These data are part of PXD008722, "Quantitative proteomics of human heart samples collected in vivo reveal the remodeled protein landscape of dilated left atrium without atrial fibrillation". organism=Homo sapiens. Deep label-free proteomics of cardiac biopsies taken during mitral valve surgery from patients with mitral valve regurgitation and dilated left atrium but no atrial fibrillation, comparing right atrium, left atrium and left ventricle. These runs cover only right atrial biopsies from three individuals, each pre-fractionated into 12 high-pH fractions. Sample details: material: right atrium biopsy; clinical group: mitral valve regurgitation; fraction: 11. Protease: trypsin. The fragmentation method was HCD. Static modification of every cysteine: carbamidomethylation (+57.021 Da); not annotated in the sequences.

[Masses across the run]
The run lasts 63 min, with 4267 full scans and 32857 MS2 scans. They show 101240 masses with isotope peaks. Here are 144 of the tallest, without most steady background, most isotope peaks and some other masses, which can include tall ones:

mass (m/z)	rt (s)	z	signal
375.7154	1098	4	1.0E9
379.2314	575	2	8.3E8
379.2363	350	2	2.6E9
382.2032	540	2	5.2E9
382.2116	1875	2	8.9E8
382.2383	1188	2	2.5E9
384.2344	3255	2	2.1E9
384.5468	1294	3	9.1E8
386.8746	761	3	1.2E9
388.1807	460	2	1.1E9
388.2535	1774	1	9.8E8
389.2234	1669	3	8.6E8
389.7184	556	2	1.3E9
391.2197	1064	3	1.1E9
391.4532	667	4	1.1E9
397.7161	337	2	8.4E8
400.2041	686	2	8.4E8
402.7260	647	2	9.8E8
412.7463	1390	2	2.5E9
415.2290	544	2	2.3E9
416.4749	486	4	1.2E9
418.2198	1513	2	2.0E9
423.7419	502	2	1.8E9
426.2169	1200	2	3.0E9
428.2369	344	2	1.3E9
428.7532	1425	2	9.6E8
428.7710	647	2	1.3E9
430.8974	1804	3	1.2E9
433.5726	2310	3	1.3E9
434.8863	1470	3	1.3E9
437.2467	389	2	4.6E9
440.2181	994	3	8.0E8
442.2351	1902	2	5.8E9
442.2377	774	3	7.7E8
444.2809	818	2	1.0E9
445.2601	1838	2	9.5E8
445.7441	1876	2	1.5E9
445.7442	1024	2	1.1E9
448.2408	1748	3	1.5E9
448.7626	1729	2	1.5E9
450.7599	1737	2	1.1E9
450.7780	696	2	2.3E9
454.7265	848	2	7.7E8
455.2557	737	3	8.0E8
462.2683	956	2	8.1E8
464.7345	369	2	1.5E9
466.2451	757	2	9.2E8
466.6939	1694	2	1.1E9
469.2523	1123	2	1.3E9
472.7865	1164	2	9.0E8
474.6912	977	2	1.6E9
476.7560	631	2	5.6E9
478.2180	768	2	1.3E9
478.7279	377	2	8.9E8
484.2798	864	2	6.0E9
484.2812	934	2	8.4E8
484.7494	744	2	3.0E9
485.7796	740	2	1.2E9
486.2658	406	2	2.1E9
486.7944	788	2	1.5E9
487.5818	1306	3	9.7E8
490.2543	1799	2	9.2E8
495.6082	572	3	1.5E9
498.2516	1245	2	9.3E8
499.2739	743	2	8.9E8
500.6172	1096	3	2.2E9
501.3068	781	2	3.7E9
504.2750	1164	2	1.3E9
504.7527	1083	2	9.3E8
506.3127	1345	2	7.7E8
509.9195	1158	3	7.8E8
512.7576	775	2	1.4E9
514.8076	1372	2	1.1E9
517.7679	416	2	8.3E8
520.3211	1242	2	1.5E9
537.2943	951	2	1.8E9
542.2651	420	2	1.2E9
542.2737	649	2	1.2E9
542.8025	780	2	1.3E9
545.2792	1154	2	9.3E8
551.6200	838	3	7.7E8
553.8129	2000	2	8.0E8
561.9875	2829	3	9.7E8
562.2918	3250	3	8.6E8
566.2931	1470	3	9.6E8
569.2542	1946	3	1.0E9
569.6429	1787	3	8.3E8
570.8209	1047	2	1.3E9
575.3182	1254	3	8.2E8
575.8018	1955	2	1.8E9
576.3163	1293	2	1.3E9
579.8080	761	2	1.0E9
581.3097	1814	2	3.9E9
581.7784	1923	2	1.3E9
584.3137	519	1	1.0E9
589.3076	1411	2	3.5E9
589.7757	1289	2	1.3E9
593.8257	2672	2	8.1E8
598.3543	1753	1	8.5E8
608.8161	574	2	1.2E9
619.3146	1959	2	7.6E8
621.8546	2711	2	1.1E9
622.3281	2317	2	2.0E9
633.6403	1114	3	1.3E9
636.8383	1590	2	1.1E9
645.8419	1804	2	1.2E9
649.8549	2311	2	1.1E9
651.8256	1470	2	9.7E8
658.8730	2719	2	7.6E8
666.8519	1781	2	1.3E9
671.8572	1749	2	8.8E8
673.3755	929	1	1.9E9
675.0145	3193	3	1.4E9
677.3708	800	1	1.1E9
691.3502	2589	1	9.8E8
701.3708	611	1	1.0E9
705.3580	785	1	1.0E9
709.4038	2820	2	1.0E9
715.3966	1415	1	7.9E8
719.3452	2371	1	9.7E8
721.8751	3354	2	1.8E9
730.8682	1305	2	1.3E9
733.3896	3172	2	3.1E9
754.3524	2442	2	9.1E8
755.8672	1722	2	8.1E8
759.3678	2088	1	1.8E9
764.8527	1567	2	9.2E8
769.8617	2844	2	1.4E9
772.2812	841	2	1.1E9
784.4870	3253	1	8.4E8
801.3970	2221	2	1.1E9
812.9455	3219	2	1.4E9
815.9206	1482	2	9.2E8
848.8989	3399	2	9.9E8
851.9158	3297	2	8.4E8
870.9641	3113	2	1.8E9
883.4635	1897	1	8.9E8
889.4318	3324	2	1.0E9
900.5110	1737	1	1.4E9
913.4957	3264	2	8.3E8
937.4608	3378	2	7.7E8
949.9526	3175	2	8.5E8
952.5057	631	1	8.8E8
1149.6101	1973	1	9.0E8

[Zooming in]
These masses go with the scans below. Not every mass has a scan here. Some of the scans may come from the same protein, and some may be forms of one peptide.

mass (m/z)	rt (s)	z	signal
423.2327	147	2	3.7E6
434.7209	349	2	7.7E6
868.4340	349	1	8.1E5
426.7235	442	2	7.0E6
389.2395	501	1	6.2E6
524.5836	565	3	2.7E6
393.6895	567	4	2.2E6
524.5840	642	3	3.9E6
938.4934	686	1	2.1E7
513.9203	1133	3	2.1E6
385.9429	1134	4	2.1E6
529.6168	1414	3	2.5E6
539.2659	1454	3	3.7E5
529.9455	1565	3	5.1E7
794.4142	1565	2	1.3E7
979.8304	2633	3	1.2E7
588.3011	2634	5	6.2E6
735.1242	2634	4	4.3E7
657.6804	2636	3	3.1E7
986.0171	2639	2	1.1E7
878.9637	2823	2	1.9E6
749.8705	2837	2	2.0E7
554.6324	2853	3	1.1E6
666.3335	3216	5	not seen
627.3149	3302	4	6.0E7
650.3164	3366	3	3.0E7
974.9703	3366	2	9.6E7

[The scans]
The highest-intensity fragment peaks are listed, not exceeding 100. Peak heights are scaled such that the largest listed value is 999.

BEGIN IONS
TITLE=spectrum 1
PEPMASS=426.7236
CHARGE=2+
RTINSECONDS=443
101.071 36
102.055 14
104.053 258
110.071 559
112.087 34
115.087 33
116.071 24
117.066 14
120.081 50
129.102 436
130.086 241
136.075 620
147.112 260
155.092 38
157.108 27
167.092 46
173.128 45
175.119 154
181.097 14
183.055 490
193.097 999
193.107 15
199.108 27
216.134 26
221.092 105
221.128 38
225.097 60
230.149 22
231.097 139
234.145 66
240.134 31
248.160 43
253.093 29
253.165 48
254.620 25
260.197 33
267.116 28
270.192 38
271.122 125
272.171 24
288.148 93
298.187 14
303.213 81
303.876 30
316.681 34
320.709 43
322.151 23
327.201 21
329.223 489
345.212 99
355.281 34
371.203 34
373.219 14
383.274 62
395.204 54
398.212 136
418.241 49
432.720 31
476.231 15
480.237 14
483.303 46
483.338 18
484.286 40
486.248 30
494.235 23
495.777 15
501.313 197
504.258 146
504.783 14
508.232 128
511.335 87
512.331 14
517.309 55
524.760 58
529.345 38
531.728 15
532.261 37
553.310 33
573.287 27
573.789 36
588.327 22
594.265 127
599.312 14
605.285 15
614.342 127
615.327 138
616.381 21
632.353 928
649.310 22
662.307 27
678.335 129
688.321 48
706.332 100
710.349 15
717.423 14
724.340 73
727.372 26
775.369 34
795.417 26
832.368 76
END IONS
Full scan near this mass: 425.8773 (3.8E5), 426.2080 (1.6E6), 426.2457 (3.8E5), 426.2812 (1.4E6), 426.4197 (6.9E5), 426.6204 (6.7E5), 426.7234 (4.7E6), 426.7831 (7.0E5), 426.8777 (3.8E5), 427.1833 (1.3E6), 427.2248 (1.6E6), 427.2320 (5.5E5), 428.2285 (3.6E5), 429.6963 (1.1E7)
Fragment assignments: 104.053 Imm-M; 112.087 Imm-R-NH3; 129.102 y1-H2O; 130.086 y1-NH3; 136.075 Imm-Y; 147.112 y1; 181.097 internal PT-H2O; 193.097 a2; 199.108 internal PT; 221.092 b2; 230.149 y2-H2O; 248.160 y2; 254.620 b4 2+; 288.148 internal MR; 316.681 y5 2+; 327.201 y3-H2O; 345.212 y3; 398.212 y6 2+; 480.237 a4; 483.303 y4-H2O; 484.286 y4-NH3; 486.248 internal MRPT; 501.313 y4; 508.232 b4; 605.285 b5; 614.342 y5-H2O; 615.327 y5-NH3; 632.353 y5; 678.335 a6; 688.321 b6-H2O; 706.332 b6; 795.417 y6
Leading candidate: GYMRPTK - secure, 99%
Source protein: Isoform 4 of Microtubule-associated protein 4 (MAP4, P27816-4) (or a close relative)

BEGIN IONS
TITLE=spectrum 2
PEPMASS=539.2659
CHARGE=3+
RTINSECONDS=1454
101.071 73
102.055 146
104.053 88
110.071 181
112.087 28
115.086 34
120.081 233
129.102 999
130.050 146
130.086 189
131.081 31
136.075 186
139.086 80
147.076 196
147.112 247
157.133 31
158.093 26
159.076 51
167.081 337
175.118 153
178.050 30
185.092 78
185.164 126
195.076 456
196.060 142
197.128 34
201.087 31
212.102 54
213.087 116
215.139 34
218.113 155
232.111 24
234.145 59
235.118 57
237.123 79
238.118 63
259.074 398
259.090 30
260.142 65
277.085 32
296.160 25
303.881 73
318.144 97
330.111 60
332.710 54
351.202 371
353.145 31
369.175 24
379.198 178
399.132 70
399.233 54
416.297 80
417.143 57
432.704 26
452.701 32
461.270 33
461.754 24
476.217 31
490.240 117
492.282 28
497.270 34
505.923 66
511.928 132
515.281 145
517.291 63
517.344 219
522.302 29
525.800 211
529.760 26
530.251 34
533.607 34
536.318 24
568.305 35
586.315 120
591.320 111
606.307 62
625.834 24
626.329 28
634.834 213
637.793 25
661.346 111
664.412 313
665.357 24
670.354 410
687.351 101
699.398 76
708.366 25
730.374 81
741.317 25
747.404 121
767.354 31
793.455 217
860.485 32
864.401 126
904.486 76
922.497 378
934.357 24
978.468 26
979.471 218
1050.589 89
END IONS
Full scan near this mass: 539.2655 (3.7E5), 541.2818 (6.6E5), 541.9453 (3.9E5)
Fragment assignments: 102.055 a1; 104.053 Imm-M; 112.087 Imm-R-NH3; 120.081 Imm-F; 129.102 y1-H2O; 130.086 y1-NH3; 147.112 y1; 213.087 b2-CH4SO; 259.074 b2-H2O; 277.085 b2; 330.111 b3-H2O; 332.710 y5 2+; 416.297 y3; 417.143 b4-H2O; 461.754 y7 2+; 476.217 internal SMKE; 517.291 y8-NH3 2+; 517.344 y4; 525.800 y8 2+; 591.320 y9 2+; 625.834 y10-H2O 2+; 634.834 y10 2+; 661.346 y11-H2O 2+; 664.412 y5; 670.354 y11 2+; 793.455 y6; 904.486 y7-H2O; 922.497 y7; 934.357 b8-H2O; 1050.589 y8
Leading candidate: EM[Oxidation]ASMKEEFTRLK - secure, 99%
Source protein: Myosin-7 (MYH7, P12883)

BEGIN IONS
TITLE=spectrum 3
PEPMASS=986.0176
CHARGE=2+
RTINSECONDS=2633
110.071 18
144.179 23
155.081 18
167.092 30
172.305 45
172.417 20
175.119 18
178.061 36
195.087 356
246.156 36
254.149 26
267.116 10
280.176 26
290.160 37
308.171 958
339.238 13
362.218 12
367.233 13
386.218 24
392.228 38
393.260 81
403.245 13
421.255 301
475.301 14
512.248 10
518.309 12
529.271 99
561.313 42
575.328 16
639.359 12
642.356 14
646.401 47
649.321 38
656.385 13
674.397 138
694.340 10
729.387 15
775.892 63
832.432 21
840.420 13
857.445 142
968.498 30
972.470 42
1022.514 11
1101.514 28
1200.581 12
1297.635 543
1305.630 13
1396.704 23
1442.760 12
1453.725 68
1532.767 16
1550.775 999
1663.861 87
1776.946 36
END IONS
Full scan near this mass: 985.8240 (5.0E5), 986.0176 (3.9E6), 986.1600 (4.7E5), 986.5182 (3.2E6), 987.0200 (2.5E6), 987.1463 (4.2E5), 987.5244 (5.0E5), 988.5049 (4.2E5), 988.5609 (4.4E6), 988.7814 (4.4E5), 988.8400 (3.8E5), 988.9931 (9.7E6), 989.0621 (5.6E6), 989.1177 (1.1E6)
Fragment assignments: 110.071 Imm-H; 155.081 internal PG; 167.092 a2; 175.119 y1; 195.087 b2; 246.156 y2; 254.149 internal PGV; 280.176 a3; 290.160 b3-H2O; 308.171 b3; 367.233 internal LPGV; 393.260 a4; 403.245 b4-H2O; 421.255 b4; 512.248 y5-NH3; 518.309 b5; 529.271 y5; 575.328 b6; 642.356 y6; 646.401 a7; 649.321 y12 2+; 656.385 b7-H2O; 674.397 b7; 729.387 y7; 775.892 y15 2+; 832.432 y16 2+; 840.420 y8-NH3; 857.445 y8; 972.470 y9; 1101.514 y10; 1200.581 y11; 1297.635 y12; 1396.704 y13; 1442.760 b14; 1453.725 y14; 1532.767 y15-H2O; 1550.775 y15; 1663.861 y16; 1776.946 y17
Leading candidate: GHLLPGVPVEDQSLPGEAR - secure, 99%
Source protein: Isoform 4 of Microtubule-associated protein 4 (MAP4, P27816-4)

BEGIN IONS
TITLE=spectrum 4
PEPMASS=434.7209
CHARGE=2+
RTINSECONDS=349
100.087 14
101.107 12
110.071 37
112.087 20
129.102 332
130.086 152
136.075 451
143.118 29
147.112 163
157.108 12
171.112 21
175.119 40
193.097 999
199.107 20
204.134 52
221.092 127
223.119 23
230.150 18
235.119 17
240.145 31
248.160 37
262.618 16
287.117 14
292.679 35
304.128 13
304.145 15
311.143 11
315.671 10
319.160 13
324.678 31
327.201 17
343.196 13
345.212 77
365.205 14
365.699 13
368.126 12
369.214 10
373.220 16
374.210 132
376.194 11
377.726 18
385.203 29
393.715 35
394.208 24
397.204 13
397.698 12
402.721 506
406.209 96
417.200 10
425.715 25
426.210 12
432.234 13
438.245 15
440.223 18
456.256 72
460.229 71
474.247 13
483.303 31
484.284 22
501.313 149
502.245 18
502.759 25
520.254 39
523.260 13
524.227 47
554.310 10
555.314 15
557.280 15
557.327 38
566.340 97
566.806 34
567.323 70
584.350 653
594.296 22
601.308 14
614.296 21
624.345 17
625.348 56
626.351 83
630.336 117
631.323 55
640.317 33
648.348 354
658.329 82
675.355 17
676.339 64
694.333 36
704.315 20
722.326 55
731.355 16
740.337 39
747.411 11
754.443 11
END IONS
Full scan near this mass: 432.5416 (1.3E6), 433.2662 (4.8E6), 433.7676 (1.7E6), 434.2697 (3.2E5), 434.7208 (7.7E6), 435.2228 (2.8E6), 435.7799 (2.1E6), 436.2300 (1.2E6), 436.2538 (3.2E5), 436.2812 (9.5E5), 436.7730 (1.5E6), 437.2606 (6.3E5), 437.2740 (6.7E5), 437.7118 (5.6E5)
Against scan 1, the neutral mass is about 15.99 Da heavier. The peaks in common include scan 1's b2, y1, y2, y3 and y4. Shifted by that mass, divided by the ion's charge: scan 1's b4 to 524.227, b4 2+ to 262.618, b6 to 722.326, y5 to 648.348, y5 2+ to 324.678.
Fragment assignments: 101.107 Imm-K; 112.087 Imm-R-NH3; 129.102 y1-H2O; 130.086 y1-NH3; 136.075 Imm-Y; 147.112 y1; 171.112 internal PT-CO; 193.097 a2; 199.107 internal PT; 221.092 b2; 230.150 y2-H2O; 248.160 y2; 262.618 b4 2+; 292.679 y5-CH4SO 2+; 304.128 b3-CH4SO; 304.145 internal M[Oxidation]R; 311.143 b5 2+; 315.671 y5-H2O 2+; 324.678 y5 2+; 327.201 y3-H2O; 345.212 y3; 368.126 b3; 374.210 y6-CH4SO 2+; 397.204 y6-H2O 2+; 397.698 y6-NH3 2+; 402.721 p-CH4SO 2+; 406.209 y6 2+; 425.715 p-H2O 2+; 426.210 p-NH3 2+; 460.229 b4-CH4SO; 483.303 y4-H2O; 484.284 y4-NH3; 501.313 y4; 502.245 internal M[Oxidation]RPT; 524.227 b4; 557.280 b5-CH4SO; 584.350 y5-CH4SO; 630.336 y5-H2O; 631.323 y5-NH3; 648.348 y5; 658.329 b6-CH4SO; 694.333 a6; 704.315 b6-H2O; 722.326 b6; 747.411 y6-CH4SO
Leading candidate: GYM[Oxidation]RPTK - secure, 99%
Source protein: Isoform 4 of Microtubule-associated protein 4 (MAP4, P27816-4) (or a close relative)

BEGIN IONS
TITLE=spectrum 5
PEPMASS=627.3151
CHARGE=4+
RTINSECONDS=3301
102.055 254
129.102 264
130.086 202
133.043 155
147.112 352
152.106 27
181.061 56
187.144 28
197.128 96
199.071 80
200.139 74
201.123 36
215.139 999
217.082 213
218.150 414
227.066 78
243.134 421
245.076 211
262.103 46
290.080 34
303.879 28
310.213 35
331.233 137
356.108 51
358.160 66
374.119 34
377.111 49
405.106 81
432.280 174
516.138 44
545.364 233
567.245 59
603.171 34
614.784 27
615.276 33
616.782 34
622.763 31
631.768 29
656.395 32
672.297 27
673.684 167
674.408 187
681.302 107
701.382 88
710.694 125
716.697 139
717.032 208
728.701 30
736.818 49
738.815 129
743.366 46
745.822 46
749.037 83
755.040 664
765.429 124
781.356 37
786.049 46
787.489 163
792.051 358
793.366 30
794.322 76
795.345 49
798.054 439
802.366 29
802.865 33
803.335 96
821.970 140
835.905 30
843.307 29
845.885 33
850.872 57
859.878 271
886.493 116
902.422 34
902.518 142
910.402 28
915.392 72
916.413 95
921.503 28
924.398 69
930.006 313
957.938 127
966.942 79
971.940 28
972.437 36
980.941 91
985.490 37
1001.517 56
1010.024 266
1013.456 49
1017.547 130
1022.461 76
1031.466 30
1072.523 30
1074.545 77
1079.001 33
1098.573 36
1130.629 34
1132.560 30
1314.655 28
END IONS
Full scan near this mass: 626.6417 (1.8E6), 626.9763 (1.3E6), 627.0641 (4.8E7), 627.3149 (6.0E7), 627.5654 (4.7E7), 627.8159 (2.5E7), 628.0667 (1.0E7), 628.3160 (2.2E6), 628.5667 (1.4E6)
Fragment assignments: 102.055 Imm-E; 129.102 y1-H2O; 130.086 y1-NH3; 133.043 Imm-C(cam); 147.112 y1; 199.071 internal SE-H2O; 200.139 y2-H2O; 201.123 y2-NH3; 215.139 a2; 217.082 internal SE; 218.150 y2; 227.066 internal ED-H2O; 243.134 b2; 245.076 internal ED; 290.080 internal EC; 331.233 y3; 356.108 internal EDE-H2O; 358.160 b3; 374.119 internal EDE; 377.111 internal ECS; 405.106 internal DEC; 432.280 y4; 545.364 y5; 656.395 y6-H2O; 673.684 y17 3+; 674.408 y6; 701.382 y12 2+; 716.697 y18 3+; 717.032 y18 3+ iso1; 755.040 y19 3+; 765.429 y13 2+; 787.489 y7; 793.366 b13-H2O 2+; 798.054 y20 3+; 802.366 b13 2+; 802.865 b13 2+ iso1; 821.970 y14 2+; 850.872 b14-H2O 2+; 859.878 b14 2+; 886.493 y15 2+; 902.518 y8; 916.413 b15 2+; 921.503 y16-NH3 2+; 930.006 y16 2+; 971.940 b16-H2O 2+; 972.437 b16-NH3 2+; 980.941 b16 2+; 1001.517 y17-NH3 2+; 1010.024 y17 2+; 1017.547 y9; 1074.545 y18 2+; 1079.001 b18-H2O 2+; 1130.629 y10
Leading candidate: LEDECSELKRDIDDLELTLAK with an M+1 precursor - secure, 99%
Source protein: Myosin-7 (MYH7, P12883)

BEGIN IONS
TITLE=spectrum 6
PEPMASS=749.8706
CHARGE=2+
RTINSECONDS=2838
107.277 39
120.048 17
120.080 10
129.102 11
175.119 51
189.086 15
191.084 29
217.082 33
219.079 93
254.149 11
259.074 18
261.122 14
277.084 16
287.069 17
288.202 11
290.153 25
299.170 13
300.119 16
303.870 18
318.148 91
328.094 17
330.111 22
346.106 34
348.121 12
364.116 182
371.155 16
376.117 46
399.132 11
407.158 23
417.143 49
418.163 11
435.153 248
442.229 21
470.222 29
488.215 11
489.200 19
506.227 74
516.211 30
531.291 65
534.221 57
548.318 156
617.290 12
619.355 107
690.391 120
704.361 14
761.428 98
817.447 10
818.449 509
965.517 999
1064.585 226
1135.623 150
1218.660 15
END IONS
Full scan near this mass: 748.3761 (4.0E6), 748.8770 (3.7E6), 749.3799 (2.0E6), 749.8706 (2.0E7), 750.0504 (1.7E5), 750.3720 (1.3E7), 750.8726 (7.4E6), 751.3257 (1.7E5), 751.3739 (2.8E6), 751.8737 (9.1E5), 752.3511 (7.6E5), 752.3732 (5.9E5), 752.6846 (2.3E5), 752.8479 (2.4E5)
Fragment assignments: 120.080 Imm-F; 175.119 y1; 189.086 a2; 191.084 internal M[Oxidation]A-CO; 217.082 b2; 219.079 internal M[Oxidation]A; 259.074 internal EM[Oxidation]-H2O; 261.122 internal PY; 277.084 internal EM[Oxidation]; 288.202 y2; 300.119 b3-CH4SO; 318.148 internal M[Oxidation]AV; 330.111 internal EM[Oxidation]A-H2O; 346.106 b3-H2O; 348.121 internal EM[Oxidation]A; 364.116 b3; 371.155 b4-CH4SO; 407.158 a4; 417.143 b4-H2O; 435.153 b4; 470.222 b5-CH4SO; 506.227 a5; 516.211 b5-H2O; 531.291 y4-NH3; 534.221 b5; 548.318 y4; 617.290 b6-CH4SO; 619.355 y5; 690.391 y6; 761.428 y7; 818.449 y8; 965.517 y9; 1064.585 y10; 1135.623 y11; 1218.660 y12-CH4SO
Leading candidate: SEM[Oxidation]AVFGAAAPYLR - secure, 99%
Source protein: Myosin-7 (MYH7, P12883)

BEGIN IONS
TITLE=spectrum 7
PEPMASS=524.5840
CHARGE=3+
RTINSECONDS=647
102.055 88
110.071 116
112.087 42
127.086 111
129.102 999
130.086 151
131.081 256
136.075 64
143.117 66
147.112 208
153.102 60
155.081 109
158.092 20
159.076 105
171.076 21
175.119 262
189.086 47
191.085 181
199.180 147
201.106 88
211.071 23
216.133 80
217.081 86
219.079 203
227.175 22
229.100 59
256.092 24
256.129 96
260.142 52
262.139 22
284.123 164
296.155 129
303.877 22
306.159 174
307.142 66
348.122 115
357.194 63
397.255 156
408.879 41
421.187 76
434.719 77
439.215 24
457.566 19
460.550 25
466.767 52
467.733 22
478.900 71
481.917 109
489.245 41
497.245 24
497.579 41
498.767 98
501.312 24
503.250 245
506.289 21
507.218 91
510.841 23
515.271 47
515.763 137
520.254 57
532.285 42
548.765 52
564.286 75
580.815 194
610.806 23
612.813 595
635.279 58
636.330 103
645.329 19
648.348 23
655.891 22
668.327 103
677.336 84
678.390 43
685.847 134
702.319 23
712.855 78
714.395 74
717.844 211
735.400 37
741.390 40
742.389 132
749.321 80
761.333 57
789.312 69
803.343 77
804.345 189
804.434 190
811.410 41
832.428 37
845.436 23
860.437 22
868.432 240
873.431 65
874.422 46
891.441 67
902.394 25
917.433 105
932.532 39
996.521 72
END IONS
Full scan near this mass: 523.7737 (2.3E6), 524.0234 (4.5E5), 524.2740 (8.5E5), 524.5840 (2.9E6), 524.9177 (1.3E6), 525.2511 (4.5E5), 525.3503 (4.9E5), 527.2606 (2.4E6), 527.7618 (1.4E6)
Compared with scan 4, this peptide measures about 703.30 Da heavier. Recurring here: scan 4's y1, y4 and y5.
Fragment assignments: 102.055 Imm-E; 112.087 Imm-R-NH3; 129.102 y1-H2O; 130.086 y1-NH3; 136.075 Imm-Y; 147.112 y1; 155.081 b2-CH4SO; 191.085 a2; 219.079 b2; 284.123 b3-CH4SO; 348.122 b3; 357.194 internal PMK; 408.879 y10 3+; 434.719 y7 2+; 466.767 y8-CH4SO 2+; 498.767 y8 2+; 501.312 y4; 503.250 p-CH4SO 3+; 532.285 y9-CH4SO 2+; 564.286 y9 2+; 580.815 y10-CH4SO 2+; 612.813 y10 2+; 648.348 y5; 668.327 y11-H2O 2+; 677.336 y11 2+; 712.855 y12 2+; 761.333 b7; 804.434 y7-CH4SO; 811.410 y6; 868.432 y7; 932.532 y8-CH4SO; 996.521 y8
Leading candidate: M[Oxidation]AEPMKGYM[Oxidation]RPTK - secure, 99%
Source protein: Isoform 4 of Microtubule-associated protein 4 (MAP4, P27816-4) (or a close relative)

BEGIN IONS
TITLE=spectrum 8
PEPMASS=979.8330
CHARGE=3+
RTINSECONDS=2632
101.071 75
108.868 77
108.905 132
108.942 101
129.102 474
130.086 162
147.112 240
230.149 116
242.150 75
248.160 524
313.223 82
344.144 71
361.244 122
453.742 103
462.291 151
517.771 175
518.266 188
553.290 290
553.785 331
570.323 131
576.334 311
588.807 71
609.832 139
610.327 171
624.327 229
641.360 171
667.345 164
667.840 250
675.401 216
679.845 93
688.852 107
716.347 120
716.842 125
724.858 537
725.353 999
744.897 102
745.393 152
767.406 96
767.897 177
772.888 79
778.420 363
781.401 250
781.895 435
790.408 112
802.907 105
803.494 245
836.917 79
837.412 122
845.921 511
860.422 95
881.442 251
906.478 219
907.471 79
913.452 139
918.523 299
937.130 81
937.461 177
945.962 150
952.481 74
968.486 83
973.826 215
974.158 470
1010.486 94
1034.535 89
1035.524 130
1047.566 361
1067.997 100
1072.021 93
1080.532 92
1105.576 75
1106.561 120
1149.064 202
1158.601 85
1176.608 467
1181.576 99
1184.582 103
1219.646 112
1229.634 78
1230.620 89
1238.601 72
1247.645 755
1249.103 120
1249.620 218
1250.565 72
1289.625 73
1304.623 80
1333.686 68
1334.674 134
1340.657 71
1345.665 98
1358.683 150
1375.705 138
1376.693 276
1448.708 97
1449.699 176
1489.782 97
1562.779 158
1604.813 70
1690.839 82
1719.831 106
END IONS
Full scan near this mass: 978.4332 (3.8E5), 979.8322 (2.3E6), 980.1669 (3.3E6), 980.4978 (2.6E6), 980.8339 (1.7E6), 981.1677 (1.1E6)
Fragment assignments: 101.071 Imm-Q; 129.102 y1-H2O; 130.086 y1-NH3; 147.112 y1; 230.149 y2-H2O; 242.150 internal LQ; 248.160 y2; 313.223 b3; 344.144 internal LDD; 361.244 y3; 453.742 b8 2+; 462.291 y4; 517.771 b9 2+; 553.290 b10 2+; 570.323 b5; 576.334 y5; 588.807 y10 2+; 609.832 b11 2+; 624.327 y11 2+; 641.360 b6; 667.345 b12 2+; 675.401 y6; 679.845 y12-H2O 2+; 688.852 y12 2+; 716.347 b13-NH3 2+; 716.842 b13-NH3 2+ iso1; 724.858 b13 2+; 745.393 y13 2+; 772.888 b14-NH3 2+; 778.420 b7; 781.401 b14 2+; 802.907 y14 2+; 803.494 y7; 836.917 b15-H2O 2+; 837.412 b15-NH3 2+; 845.921 b15 2+; 860.422 y15 2+; 881.442 b16 2+; 906.478 b8; 913.452 y24 3+; 918.523 y8; 937.130 y25 3+; 937.461 y25 3+ iso1; 945.962 b17 2+; 952.481 y17 2+; 973.826 p-H2O 3+; 974.158 p-NH3 3+; 1010.486 b18 2+; 1034.535 b9; 1047.566 y9; 1067.997 b19 2+; 1072.021 y19-NH3 2+; 1080.532 y19 2+; 1105.576 b10; 1149.064 y20 2+; 1158.601 y10-H2O; 1176.608 y10; 1181.576 b21 2+; 1184.582 y21 2+; 1229.634 y11-H2O; 1230.620 y11-NH3; 1238.601 b22 2+; 1247.645 y11; 1249.103 y22 2+; 1304.623 y23-NH3 2+; 1333.686 b12; 1345.665 b24 2+; 1358.683 y12-H2O; 1376.693 y12; 1448.708 b13; 1489.782 y13; 1690.839 b15; 1719.831 y15
Leading candidate: KALQEAHQQALDDLQ[Deamidated]AEEDKVNTLTK - probable, 85%
Source protein: Myosin-7 (MYH7, P12883)

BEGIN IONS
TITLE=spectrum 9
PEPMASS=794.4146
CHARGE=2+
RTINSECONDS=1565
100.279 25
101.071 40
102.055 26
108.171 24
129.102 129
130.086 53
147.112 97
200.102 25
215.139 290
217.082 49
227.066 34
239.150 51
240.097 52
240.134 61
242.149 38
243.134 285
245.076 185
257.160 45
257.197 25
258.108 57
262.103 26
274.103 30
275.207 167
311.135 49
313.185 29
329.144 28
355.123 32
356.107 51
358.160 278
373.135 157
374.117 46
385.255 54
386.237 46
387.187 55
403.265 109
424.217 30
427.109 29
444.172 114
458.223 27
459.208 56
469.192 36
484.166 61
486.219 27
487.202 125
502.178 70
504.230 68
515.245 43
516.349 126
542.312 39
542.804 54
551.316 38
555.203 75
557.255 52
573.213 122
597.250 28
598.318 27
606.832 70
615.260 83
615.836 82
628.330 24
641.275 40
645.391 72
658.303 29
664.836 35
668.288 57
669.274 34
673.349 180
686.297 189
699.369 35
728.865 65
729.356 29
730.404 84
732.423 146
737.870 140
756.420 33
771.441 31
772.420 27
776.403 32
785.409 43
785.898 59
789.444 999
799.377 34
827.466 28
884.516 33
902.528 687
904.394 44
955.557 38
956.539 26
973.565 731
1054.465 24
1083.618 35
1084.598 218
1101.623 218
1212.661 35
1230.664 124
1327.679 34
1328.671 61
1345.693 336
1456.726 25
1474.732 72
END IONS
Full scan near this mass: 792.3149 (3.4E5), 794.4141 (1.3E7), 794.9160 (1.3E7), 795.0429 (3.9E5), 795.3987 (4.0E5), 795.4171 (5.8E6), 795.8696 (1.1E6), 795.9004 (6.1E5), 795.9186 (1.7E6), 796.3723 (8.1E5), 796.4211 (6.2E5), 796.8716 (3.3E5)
Fragment assignments: 101.071 Imm-Q; 102.055 Imm-E; 129.102 y1-H2O; 130.086 y1-NH3; 147.112 y1; 200.102 internal QA; 215.139 a2; 217.082 internal SQ[Deamidated]; 227.066 internal ED-H2O; 240.097 internal EQ-H2O; 242.149 internal LQ; 243.134 b2; 245.076 internal ED; 257.160 internal QK; 257.197 y2-H2O; 258.108 internal EQ; 274.103 internal GSQ[Deamidated]; 275.207 y2; 311.135 internal EQA-H2O; 313.185 internal QAL; 329.144 internal EQA; 355.123 internal DEQ-H2O; 356.107 internal EDE-H2O; 358.160 b3; 373.135 internal DEQ; 374.117 internal EDE; 385.255 y3-H2O; 386.237 y3-NH3; 387.187 internal LGSQ[Deamidated]; 403.265 y3; 444.172 internal DEQA; 458.223 internal SQ[Deamidated]LQ; 459.208 a4; 469.192 b4-H2O; 487.202 b4; 502.178 internal EDEQ; 516.349 y4; 542.312 y10-H2O 2+; 542.804 y10-NH3 2+; 551.316 y10 2+; 597.250 b5-H2O; 606.832 y11-H2O 2+; 615.260 b5; 615.836 y11 2+; 645.391 y5; 658.303 a6; 664.836 y12-NH3 2+; 668.288 b6-H2O; 669.274 b6-NH3; 673.349 y12 2+; 686.297 b6; 728.865 y13-H2O 2+; 729.356 y13-NH3 2+; 732.423 y6; 737.870 y13 2+; 772.420 y7-NH3; 785.409 p-H2O 2+; 785.898 p-NH3 2+; 789.444 y7; 799.377 b7; 884.516 y8-H2O; 902.528 y8; 955.557 y9-H2O; 956.539 y9-NH3; 973.565 y9; 1054.465 b10-H2O; 1083.618 y10-H2O; 1084.598 y10-NH3; 1101.623 y10; 1212.661 y11-H2O; 1230.664 y11; 1327.679 y12-H2O; 1328.671 y12-NH3; 1345.693 y12; 1456.726 y13-H2O; 1474.732 y13
Leading candidate: IEDEQALGSQ[Deamidated]LQKK - secure, 99%
Source protein: Myosin-7 (MYH7, P12883)

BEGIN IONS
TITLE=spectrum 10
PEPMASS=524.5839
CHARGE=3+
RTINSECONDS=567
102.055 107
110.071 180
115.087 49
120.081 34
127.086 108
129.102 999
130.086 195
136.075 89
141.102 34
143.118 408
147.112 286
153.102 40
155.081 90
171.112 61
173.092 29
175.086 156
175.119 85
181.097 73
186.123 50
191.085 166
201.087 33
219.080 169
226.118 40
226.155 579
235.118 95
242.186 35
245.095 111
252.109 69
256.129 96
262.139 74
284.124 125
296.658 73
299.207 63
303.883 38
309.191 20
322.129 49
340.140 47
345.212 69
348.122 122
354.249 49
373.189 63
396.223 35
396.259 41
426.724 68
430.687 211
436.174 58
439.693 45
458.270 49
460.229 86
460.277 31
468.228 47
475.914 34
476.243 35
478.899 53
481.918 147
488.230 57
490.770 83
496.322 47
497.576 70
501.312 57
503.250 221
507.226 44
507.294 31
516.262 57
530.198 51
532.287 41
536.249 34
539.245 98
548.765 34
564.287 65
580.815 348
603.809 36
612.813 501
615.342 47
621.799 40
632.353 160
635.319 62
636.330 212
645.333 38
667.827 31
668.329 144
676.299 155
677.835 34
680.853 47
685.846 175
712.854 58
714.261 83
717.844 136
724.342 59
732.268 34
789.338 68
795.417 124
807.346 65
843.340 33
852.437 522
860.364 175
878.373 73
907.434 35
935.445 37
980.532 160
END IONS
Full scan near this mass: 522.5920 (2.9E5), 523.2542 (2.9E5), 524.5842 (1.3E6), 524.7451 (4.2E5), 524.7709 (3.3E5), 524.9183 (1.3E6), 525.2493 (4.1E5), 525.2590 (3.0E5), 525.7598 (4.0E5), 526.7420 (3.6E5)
The same precursor as scan 7. A modification may sit on another residue here, which would move the fragments between the two sites. Recurring here: that scan's b2, b3, y1, y4, y9 2+, y10 2+ and y12 2+.
Fragment assignments: 102.055 Imm-E; 129.102 y1-H2O; 130.086 y1-NH3; 136.075 Imm-Y; 147.112 y1; 155.081 b2-CH4SO; 191.085 a2; 219.080 b2; 284.124 b3-CH4SO; 345.212 y3; 348.122 b3; 373.189 internal PM[Oxidation]K; 426.724 y7 2+; 490.770 y8 2+; 501.312 y4; 503.250 p-CH4SO 3+; 532.287 y9-CH4SO 2+; 564.287 y9 2+; 580.815 y10-CH4SO 2+; 603.809 y10-H2O 2+; 612.813 y10 2+; 632.353 y5; 668.329 y11-H2O 2+; 680.853 y12-CH4SO 2+; 712.854 y12 2+; 795.417 y6; 852.437 y7; 980.532 y8
Leading candidate: M[Oxidation]AEPM[Oxidation]KGYMRPTK - secure, 99%
Source protein: Isoform 4 of Microtubule-associated protein 4 (MAP4, P27816-4) (or a close relative)

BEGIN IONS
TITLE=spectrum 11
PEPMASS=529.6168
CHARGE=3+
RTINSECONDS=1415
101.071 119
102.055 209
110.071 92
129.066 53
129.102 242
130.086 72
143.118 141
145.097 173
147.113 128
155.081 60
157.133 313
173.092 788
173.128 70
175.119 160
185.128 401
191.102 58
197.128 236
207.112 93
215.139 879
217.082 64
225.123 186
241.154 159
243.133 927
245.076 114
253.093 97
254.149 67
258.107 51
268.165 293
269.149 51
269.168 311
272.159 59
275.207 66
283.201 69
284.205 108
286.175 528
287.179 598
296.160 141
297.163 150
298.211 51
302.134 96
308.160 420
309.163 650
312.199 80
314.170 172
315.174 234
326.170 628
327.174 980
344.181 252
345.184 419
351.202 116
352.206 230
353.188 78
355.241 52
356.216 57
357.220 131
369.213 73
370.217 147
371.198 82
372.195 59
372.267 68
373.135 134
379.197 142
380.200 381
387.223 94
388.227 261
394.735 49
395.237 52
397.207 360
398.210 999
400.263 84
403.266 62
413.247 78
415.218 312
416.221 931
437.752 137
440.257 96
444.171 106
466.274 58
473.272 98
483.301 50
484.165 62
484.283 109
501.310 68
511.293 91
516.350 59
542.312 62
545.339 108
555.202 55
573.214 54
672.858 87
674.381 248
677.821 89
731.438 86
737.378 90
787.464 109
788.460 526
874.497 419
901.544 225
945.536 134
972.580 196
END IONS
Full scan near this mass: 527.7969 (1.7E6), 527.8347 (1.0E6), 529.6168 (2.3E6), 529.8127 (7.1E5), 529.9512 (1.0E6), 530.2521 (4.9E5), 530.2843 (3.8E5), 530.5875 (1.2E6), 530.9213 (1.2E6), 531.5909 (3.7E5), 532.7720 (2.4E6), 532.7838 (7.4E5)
Relative to scan 9, this peptide measures about 0.99 Da lighter. Recurring here: that scan's b2, y1, y2, y3 and y4. Shifted by that mass, divided by the ion's charge: scan 9's y6 to 731.438, y7 to 788.460, y8 to 901.544, y9 to 972.580, y12 2+ to 672.858.
Fragment assignments: 101.071 Imm-Q; 102.055 Imm-E; 129.102 y1-H2O; 130.086 y1-NH3; 147.113 y1; 215.139 a2; 225.123 b2-H2O; 243.133 b2; 275.207 y2; 357.220 y6-H2O 2+; 394.735 y7 2+; 403.266 y3; 516.350 y4; 542.312 y10-NH3 2+; 672.858 y12 2+; 731.438 y6; 737.378 y13 2+; 788.460 y7; 901.544 y8; 972.580 y9
Leading candidate: IEDEQALGSQLQKK - secure, 99%
Source protein: Myosin-7 (MYH7, P12883)

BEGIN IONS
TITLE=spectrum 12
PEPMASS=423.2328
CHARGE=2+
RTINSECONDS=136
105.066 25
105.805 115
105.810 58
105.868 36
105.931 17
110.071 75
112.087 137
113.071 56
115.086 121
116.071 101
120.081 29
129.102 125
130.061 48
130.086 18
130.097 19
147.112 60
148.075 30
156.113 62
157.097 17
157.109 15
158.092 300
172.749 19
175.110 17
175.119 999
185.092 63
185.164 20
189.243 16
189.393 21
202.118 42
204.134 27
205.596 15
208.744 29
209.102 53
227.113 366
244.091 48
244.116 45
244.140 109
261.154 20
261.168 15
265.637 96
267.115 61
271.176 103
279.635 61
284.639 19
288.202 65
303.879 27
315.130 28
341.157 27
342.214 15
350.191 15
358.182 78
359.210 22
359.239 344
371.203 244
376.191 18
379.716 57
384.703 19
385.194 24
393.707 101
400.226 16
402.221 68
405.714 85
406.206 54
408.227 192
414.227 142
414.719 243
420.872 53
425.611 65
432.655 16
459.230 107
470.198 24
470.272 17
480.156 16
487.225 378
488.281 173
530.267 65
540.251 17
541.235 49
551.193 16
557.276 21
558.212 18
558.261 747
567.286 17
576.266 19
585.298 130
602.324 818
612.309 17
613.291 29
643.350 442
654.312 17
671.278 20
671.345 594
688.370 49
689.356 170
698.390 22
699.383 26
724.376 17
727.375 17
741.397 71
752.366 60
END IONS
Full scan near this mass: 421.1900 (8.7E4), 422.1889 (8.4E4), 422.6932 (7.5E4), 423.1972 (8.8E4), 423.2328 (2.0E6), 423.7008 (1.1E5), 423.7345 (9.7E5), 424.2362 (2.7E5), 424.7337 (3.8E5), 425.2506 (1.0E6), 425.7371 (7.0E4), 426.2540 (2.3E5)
Fragment assignments: 112.087 Imm-R-NH3; 157.109 y1-H2O; 158.092 y1-NH3; 175.119 y1; 227.113 b2-NH3; 244.091 internal NE; 244.116 b4 2+; 244.140 b2; 271.176 y2-NH3; 279.635 b5 2+; 288.202 y2; 315.130 internal NEA; 341.157 b3-NH3; 342.214 y3-NH3; 358.182 b3; 359.239 y3; 371.203 y6-NH3 2+; 379.716 y6 2+; 414.227 p-H2O 2+; 414.719 p-NH3 2+; 459.230 a4; 470.198 b4-NH3; 470.272 y4-H2O; 487.225 b4; 488.281 y4; 530.267 a5; 540.251 b5-H2O; 541.235 b5-NH3; 558.261 b5; 585.298 y5-NH3; 602.324 y5; 643.350 a6; 654.312 b6-NH3; 671.345 b6; 741.397 y6-NH3
Leading candidate: SRNEAIR - uncertain, 50%; else SRNEALR - uncertain, 50%
Source protein: Myosin-7 (MYH7, P12883) (or a close relative)

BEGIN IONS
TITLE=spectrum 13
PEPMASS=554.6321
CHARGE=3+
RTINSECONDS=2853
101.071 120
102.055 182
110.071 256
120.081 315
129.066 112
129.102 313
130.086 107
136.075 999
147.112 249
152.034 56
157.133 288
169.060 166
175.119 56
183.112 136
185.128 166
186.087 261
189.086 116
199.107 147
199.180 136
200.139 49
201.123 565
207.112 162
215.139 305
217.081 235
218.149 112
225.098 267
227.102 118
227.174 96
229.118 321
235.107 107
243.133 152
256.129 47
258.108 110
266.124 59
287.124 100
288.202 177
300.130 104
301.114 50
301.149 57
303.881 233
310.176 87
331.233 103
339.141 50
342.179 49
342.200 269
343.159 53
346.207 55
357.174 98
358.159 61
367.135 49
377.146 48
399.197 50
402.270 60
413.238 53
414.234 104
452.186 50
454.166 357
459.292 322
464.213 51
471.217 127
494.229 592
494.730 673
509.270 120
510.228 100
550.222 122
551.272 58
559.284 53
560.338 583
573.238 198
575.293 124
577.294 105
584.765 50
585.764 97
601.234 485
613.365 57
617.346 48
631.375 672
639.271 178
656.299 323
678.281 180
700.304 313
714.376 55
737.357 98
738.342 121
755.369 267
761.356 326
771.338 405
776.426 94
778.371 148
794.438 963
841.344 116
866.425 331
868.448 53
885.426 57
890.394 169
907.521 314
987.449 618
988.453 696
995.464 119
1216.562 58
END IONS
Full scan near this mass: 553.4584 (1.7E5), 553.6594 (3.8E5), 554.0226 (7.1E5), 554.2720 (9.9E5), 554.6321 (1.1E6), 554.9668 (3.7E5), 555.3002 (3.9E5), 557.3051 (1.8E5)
Fragment assignments: 101.071 Imm-Q; 129.102 y1-H2O; 130.086 y1-NH3; 136.075 Imm-Y; 147.112 y1; 169.060 b2-NH3; 186.087 b2; 200.139 y2-H2O; 201.123 y2-NH3; 218.149 y2; 300.130 b3; 301.149 internal ATGA; 331.233 y3; 342.179 internal QNV; 343.159 internal NVQ[Deamidated]; 357.174 internal VQ[Deamidated]Q; 399.197 b4; 402.270 y4; 459.292 y5; 471.217 internal QNVQ[Deamidated]; 510.228 b5-H2O; 560.338 y6; 613.365 y7-H2O; 631.375 y7; 639.271 b6-NH3; 656.299 b6; 737.357 b7-H2O; 738.342 b7-NH3; 755.369 b7; 776.426 y8-H2O; 794.438 y8; 868.448 b8; 907.521 y9
Leading candidate: GQNVQ[Deamidated]QVIYATGALAK - uncertain, 55%; else GQNVQQ[Deamidated]VIYATGALAK - outside chance, 30%; else GQN[Deamidated]VQQVIYATGALAK - outside chance, 15%
Source protein: Myosin-7 (MYH7, P12883)

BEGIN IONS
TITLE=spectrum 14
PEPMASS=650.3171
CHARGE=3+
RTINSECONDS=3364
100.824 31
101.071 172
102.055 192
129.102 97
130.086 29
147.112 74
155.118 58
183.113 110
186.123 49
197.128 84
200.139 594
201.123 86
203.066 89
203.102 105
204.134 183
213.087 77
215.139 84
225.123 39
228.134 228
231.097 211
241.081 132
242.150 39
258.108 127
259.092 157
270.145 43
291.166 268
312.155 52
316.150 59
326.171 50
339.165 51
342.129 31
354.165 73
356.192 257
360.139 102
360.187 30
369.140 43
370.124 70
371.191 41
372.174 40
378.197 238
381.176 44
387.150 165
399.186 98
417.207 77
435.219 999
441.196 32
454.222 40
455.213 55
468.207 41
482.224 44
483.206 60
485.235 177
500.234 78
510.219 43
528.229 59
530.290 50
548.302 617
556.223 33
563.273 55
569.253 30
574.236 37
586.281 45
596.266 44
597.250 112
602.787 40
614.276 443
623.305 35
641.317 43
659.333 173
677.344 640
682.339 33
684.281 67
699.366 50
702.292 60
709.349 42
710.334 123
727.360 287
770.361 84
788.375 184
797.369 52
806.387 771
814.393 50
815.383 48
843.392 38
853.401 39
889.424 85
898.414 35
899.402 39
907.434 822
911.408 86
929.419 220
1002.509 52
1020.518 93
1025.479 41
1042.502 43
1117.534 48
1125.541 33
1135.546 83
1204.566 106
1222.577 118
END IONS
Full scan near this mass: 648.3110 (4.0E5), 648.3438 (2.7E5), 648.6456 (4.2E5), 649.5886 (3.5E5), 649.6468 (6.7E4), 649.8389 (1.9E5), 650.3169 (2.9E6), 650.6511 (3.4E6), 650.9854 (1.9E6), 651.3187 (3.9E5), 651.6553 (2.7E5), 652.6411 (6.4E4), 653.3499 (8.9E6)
Fragment assignments: 101.071 Imm-Q; 102.055 Imm-E; 129.102 y1-H2O; 130.086 y1-NH3; 147.112 y1; 183.113 internal IS-H2O; 186.123 y2-H2O; 197.128 internal LT-H2O; 200.139 a2; 201.123 internal IS; 203.066 internal SD; 203.102 internal TE-CO; 204.134 y2; 213.087 internal TE-H2O; 215.139 internal LT; 228.134 b2; 231.097 internal TE; 241.081 internal EE-H2O; 242.150 internal LQ; 258.108 internal QE; 259.092 internal EE; 291.166 y3; 316.150 internal ISD; 339.165 b3-NH3; 342.129 internal TEQ[Deamidated]-H2O; 354.165 internal EEI-H2O; 356.192 b3; 360.139 internal TEQ[Deamidated]; 360.187 y4-H2O; 369.140 internal QEE-H2O; 371.191 internal LQE; 372.174 internal EEI; 378.197 y4; 387.150 internal QEE; 417.207 y5-H2O; 435.219 y5; 454.222 y9 2+; 468.207 b4-NH3; 485.235 b4; 500.234 internal LQEE; 530.290 y6-H2O; 548.302 y6; 586.281 a5; 596.266 b5-H2O; 597.250 b5-NH3; 602.787 y12-H2O 2+; 614.276 b5; 659.333 y7-H2O; 677.344 y7; 699.366 a6; 709.349 b6-H2O; 710.334 b6-NH3; 727.360 b6; 788.375 y8-H2O; 797.369 y15 2+; 806.387 y8; 814.393 b7; 889.424 y9-H2O; 907.434 y9; 911.408 b8-H2O; 929.419 b8; 1002.509 y10-H2O; 1020.518 y10; 1025.479 b9-NH3; 1042.502 b9; 1117.534 y11-H2O; 1125.541 b10-H2O; 1135.546 y11; 1204.566 y12-H2O; 1222.577 y12
Leading candidate: NLQEEISDLTEQ[Deamidated]LGSSGK - secure, 99%
Source protein: Myosin-7 (MYH7, P12883)

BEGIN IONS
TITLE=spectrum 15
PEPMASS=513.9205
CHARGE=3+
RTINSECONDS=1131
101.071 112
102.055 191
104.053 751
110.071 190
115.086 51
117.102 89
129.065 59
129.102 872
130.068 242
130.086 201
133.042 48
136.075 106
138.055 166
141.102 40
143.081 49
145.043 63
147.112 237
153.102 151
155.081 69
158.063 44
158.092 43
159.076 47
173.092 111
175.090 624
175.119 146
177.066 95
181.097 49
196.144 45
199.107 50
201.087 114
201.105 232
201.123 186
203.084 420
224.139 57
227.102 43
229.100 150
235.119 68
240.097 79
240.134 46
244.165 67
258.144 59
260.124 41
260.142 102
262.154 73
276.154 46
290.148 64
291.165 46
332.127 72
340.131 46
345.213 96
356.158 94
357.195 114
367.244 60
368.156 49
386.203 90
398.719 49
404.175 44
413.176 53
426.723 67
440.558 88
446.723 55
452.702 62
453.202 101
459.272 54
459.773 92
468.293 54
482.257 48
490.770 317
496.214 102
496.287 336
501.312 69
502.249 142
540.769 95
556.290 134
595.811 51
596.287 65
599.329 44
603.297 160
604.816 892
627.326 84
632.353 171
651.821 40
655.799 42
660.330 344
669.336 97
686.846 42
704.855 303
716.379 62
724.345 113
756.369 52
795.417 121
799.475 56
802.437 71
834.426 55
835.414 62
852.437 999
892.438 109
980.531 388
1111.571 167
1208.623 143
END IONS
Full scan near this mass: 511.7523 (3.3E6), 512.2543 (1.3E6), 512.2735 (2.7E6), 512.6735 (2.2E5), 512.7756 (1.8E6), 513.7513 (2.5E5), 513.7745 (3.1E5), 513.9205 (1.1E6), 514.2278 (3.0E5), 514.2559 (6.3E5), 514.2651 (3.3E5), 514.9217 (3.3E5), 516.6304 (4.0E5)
Compared with scan 10, this peptide measures about 31.99 Da lighter. The peaks in common include that scan's y3, y4, y5, y6, y7, y7 2+, y8 and y8 2+.
Fragment assignments: 102.055 Imm-E; 104.053 Imm-M; 129.102 y1-H2O; 130.086 y1-NH3; 136.075 Imm-Y; 147.112 y1; 173.092 internal AE-CO; 175.090 a2; 181.097 internal PT-H2O; 199.107 internal PT; 201.087 internal AE; 201.105 internal PM-CO; 203.084 b2; 227.102 internal EP; 229.100 internal PM; 260.142 internal MK; 332.127 b3; 345.213 y3; 357.195 internal PMK; 426.723 y7 2+; 482.257 y8-NH3 2+; 490.770 y8 2+; 501.312 y4; 556.290 y9 2+; 595.811 y10-H2O 2+; 604.816 y10 2+; 632.353 y5; 660.330 y11-H2O 2+; 669.336 y11 2+; 704.855 y12 2+; 795.417 y6; 834.426 y7-H2O; 835.414 y7-NH3; 852.437 y7; 980.531 y8; 1111.571 y9; 1208.623 y10
Leading candidate: MAEPMKGYMRPTK - secure, 99%
Source protein: Isoform 4 of Microtubule-associated protein 4 (MAP4, P27816-4) (or a close relative)

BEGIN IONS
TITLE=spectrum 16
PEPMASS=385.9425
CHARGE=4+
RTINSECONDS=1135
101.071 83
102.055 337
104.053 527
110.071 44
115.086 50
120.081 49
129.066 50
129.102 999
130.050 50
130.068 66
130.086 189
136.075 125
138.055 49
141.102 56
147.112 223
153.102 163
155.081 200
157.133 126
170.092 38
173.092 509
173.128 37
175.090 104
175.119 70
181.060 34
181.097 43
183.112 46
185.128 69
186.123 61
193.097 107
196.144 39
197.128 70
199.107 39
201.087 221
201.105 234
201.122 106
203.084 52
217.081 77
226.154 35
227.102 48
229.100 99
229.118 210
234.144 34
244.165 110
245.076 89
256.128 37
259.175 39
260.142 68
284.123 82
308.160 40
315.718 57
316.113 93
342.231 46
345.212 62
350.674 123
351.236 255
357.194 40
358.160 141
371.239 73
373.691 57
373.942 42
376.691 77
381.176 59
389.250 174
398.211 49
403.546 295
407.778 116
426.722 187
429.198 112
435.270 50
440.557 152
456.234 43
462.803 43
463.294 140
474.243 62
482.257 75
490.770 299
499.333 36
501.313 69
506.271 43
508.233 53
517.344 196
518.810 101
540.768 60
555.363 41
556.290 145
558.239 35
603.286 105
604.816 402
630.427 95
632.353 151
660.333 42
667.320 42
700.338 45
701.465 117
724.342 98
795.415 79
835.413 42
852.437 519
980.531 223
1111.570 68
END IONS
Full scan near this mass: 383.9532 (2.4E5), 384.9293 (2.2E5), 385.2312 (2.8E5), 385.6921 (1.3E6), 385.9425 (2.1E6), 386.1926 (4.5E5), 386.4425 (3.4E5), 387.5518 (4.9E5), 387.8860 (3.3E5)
Fragment assignments: 102.055 Imm-E; 104.053 Imm-M; 129.102 y1-H2O; 130.086 y1-NH3; 136.075 Imm-Y; 147.112 y1; 175.090 a2; 203.084 b2; 345.212 y3; 357.194 internal PMK; 398.211 y6 2+; 403.546 y10 3+; 426.722 y7 2+; 482.257 y8-NH3 2+; 490.770 y8 2+; 501.313 y4; 508.233 internal GYMR; 556.290 y9 2+; 604.816 y10 2+; 632.353 y5; 660.333 y11-H2O 2+; 795.415 y6; 835.413 y7-NH3; 852.437 y7; 980.531 y8; 1111.570 y9
Leading candidate: MAEPMKGYMRPTK with an M+1 precursor - secure, 98%
Source protein: Isoform 4 of Microtubule-associated protein 4 (MAP4, P27816-4) (or a close relative)

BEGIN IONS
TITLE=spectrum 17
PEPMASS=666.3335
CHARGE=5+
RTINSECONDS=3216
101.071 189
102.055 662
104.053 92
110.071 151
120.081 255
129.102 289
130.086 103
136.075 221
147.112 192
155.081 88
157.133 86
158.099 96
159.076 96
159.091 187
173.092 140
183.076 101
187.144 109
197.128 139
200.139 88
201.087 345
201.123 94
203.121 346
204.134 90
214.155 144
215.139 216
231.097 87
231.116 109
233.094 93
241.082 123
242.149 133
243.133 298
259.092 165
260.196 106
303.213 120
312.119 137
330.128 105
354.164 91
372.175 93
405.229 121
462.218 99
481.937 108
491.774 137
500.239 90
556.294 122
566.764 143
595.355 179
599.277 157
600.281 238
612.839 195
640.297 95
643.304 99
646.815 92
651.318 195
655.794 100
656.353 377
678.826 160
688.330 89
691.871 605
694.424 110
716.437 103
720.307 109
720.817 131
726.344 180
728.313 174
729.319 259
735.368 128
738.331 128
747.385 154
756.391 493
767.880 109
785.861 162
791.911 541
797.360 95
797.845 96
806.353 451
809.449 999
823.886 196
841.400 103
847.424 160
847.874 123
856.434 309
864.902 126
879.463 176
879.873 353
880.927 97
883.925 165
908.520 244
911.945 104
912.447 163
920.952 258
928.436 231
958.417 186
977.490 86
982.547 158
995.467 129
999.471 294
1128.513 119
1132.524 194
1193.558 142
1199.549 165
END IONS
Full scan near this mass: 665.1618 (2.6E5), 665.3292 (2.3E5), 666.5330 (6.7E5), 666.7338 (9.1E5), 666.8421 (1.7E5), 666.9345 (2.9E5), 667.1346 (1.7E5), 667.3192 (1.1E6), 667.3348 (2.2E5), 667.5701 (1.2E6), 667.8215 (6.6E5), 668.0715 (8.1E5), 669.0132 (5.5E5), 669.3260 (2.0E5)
Fragment assignments: none made
Leading candidate: none found

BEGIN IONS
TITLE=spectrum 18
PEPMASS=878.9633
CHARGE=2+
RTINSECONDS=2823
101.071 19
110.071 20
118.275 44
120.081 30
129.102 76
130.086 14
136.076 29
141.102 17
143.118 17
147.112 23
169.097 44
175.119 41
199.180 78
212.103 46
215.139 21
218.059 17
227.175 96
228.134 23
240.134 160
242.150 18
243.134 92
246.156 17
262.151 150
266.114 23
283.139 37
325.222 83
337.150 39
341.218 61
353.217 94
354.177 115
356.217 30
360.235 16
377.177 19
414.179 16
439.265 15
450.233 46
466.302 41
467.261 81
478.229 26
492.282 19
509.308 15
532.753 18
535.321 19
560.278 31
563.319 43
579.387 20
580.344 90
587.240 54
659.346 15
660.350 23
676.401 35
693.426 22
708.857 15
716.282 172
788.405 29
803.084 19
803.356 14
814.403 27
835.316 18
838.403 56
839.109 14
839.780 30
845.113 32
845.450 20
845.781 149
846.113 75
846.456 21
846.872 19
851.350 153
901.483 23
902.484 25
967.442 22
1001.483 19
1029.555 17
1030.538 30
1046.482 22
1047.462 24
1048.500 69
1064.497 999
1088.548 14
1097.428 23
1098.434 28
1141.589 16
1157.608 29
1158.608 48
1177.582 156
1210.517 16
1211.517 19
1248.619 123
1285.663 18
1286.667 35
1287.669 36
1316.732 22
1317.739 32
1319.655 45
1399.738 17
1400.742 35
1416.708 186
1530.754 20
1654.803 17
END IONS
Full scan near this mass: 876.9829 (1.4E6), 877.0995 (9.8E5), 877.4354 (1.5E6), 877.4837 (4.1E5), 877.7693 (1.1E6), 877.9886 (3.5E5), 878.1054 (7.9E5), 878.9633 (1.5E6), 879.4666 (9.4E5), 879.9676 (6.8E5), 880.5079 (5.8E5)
Fragment assignments: none made
Leading candidate: unknown

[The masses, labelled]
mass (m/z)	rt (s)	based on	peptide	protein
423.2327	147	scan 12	SRNEAIR (I or L uncertain)	MYH7 (or a close relative)
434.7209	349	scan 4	GYM[Oxidation]RPTK	MAP4 (or a close relative)
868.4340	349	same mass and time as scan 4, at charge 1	GYM[Oxidation]RPTK	MAP4 (or a close relative)
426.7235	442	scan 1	GYMRPTK	MAP4 (or a close relative)
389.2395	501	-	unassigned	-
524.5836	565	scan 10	M[Oxidation]AEPM[Oxidation]KGYMRPTK	MAP4 (or a close relative)
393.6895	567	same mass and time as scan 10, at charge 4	M[Oxidation]AEPM[Oxidation]KGYMRPTK	MAP4 (or a close relative)
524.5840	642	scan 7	M[Oxidation]AEPMKGYM[Oxidation]RPTK	MAP4 (or a close relative)
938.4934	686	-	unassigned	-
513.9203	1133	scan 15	MAEPMKGYMRPTK	MAP4 (or a close relative)
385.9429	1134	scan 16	MAEPMKGYMRPTK with an M+1 precursor	MAP4 (or a close relative)
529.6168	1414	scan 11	IEDEQALGSQLQKK	MYH7
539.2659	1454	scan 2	EM[Oxidation]ASMKEEFTRLK	MYH7
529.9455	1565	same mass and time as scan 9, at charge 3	IEDEQALGSQ[Deamidated]LQKK	MYH7
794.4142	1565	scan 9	IEDEQALGSQ[Deamidated]LQKK	MYH7
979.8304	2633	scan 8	KALQEAHQQALDDLQ[Deamidated]AEEDKVNTLTK	MYH7
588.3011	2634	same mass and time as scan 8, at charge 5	KALQEAHQQALDDLQ[Deamidated]AEEDKVNTLTK	MYH7
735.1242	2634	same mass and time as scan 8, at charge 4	KALQEAHQQALDDLQ[Deamidated]AEEDKVNTLTK	MYH7
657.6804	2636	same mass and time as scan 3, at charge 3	GHLLPGVPVEDQSLPGEAR	MAP4
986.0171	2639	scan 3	GHLLPGVPVEDQSLPGEAR	MAP4
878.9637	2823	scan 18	unassigned	-
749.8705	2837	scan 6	SEM[Oxidation]AVFGAAAPYLR	MYH7
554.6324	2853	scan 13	GQNVQ[Deamidated]QVIYATGALAK (site uncertain)	MYH7
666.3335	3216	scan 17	unassigned	-
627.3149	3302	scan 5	LEDECSELKRDIDDLELTLAK with an M+1 precursor	MYH7
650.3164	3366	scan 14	NLQEEISDLTEQ[Deamidated]LGSSGK	MYH7
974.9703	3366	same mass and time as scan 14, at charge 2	NLQEEISDLTEQ[Deamidated]LGSSGK	MYH7

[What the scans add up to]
- Scans 1, 3, 4, 7, 10, 15 and 16: 3 peptides of Isoform 4 of Microtubule-associated protein 4 (MAP4, P27816-4). These scans cover residues 180-198 and 364-376 of its 872 residues. 2 of the peptides could also come from a close relative.
- Scans 2, 5, 6, 8, 9, 11, 12, 13 and 14: 8 peptides of Myosin-7 (MYH7, P12883). These scans cover residues 4-17, 414-429, 848-860, 943-963, 997-1022, 1094-1107, 1504-1521 and 1607-1613 of its 1935 residues. 1 of the peptides could also come from a close relative.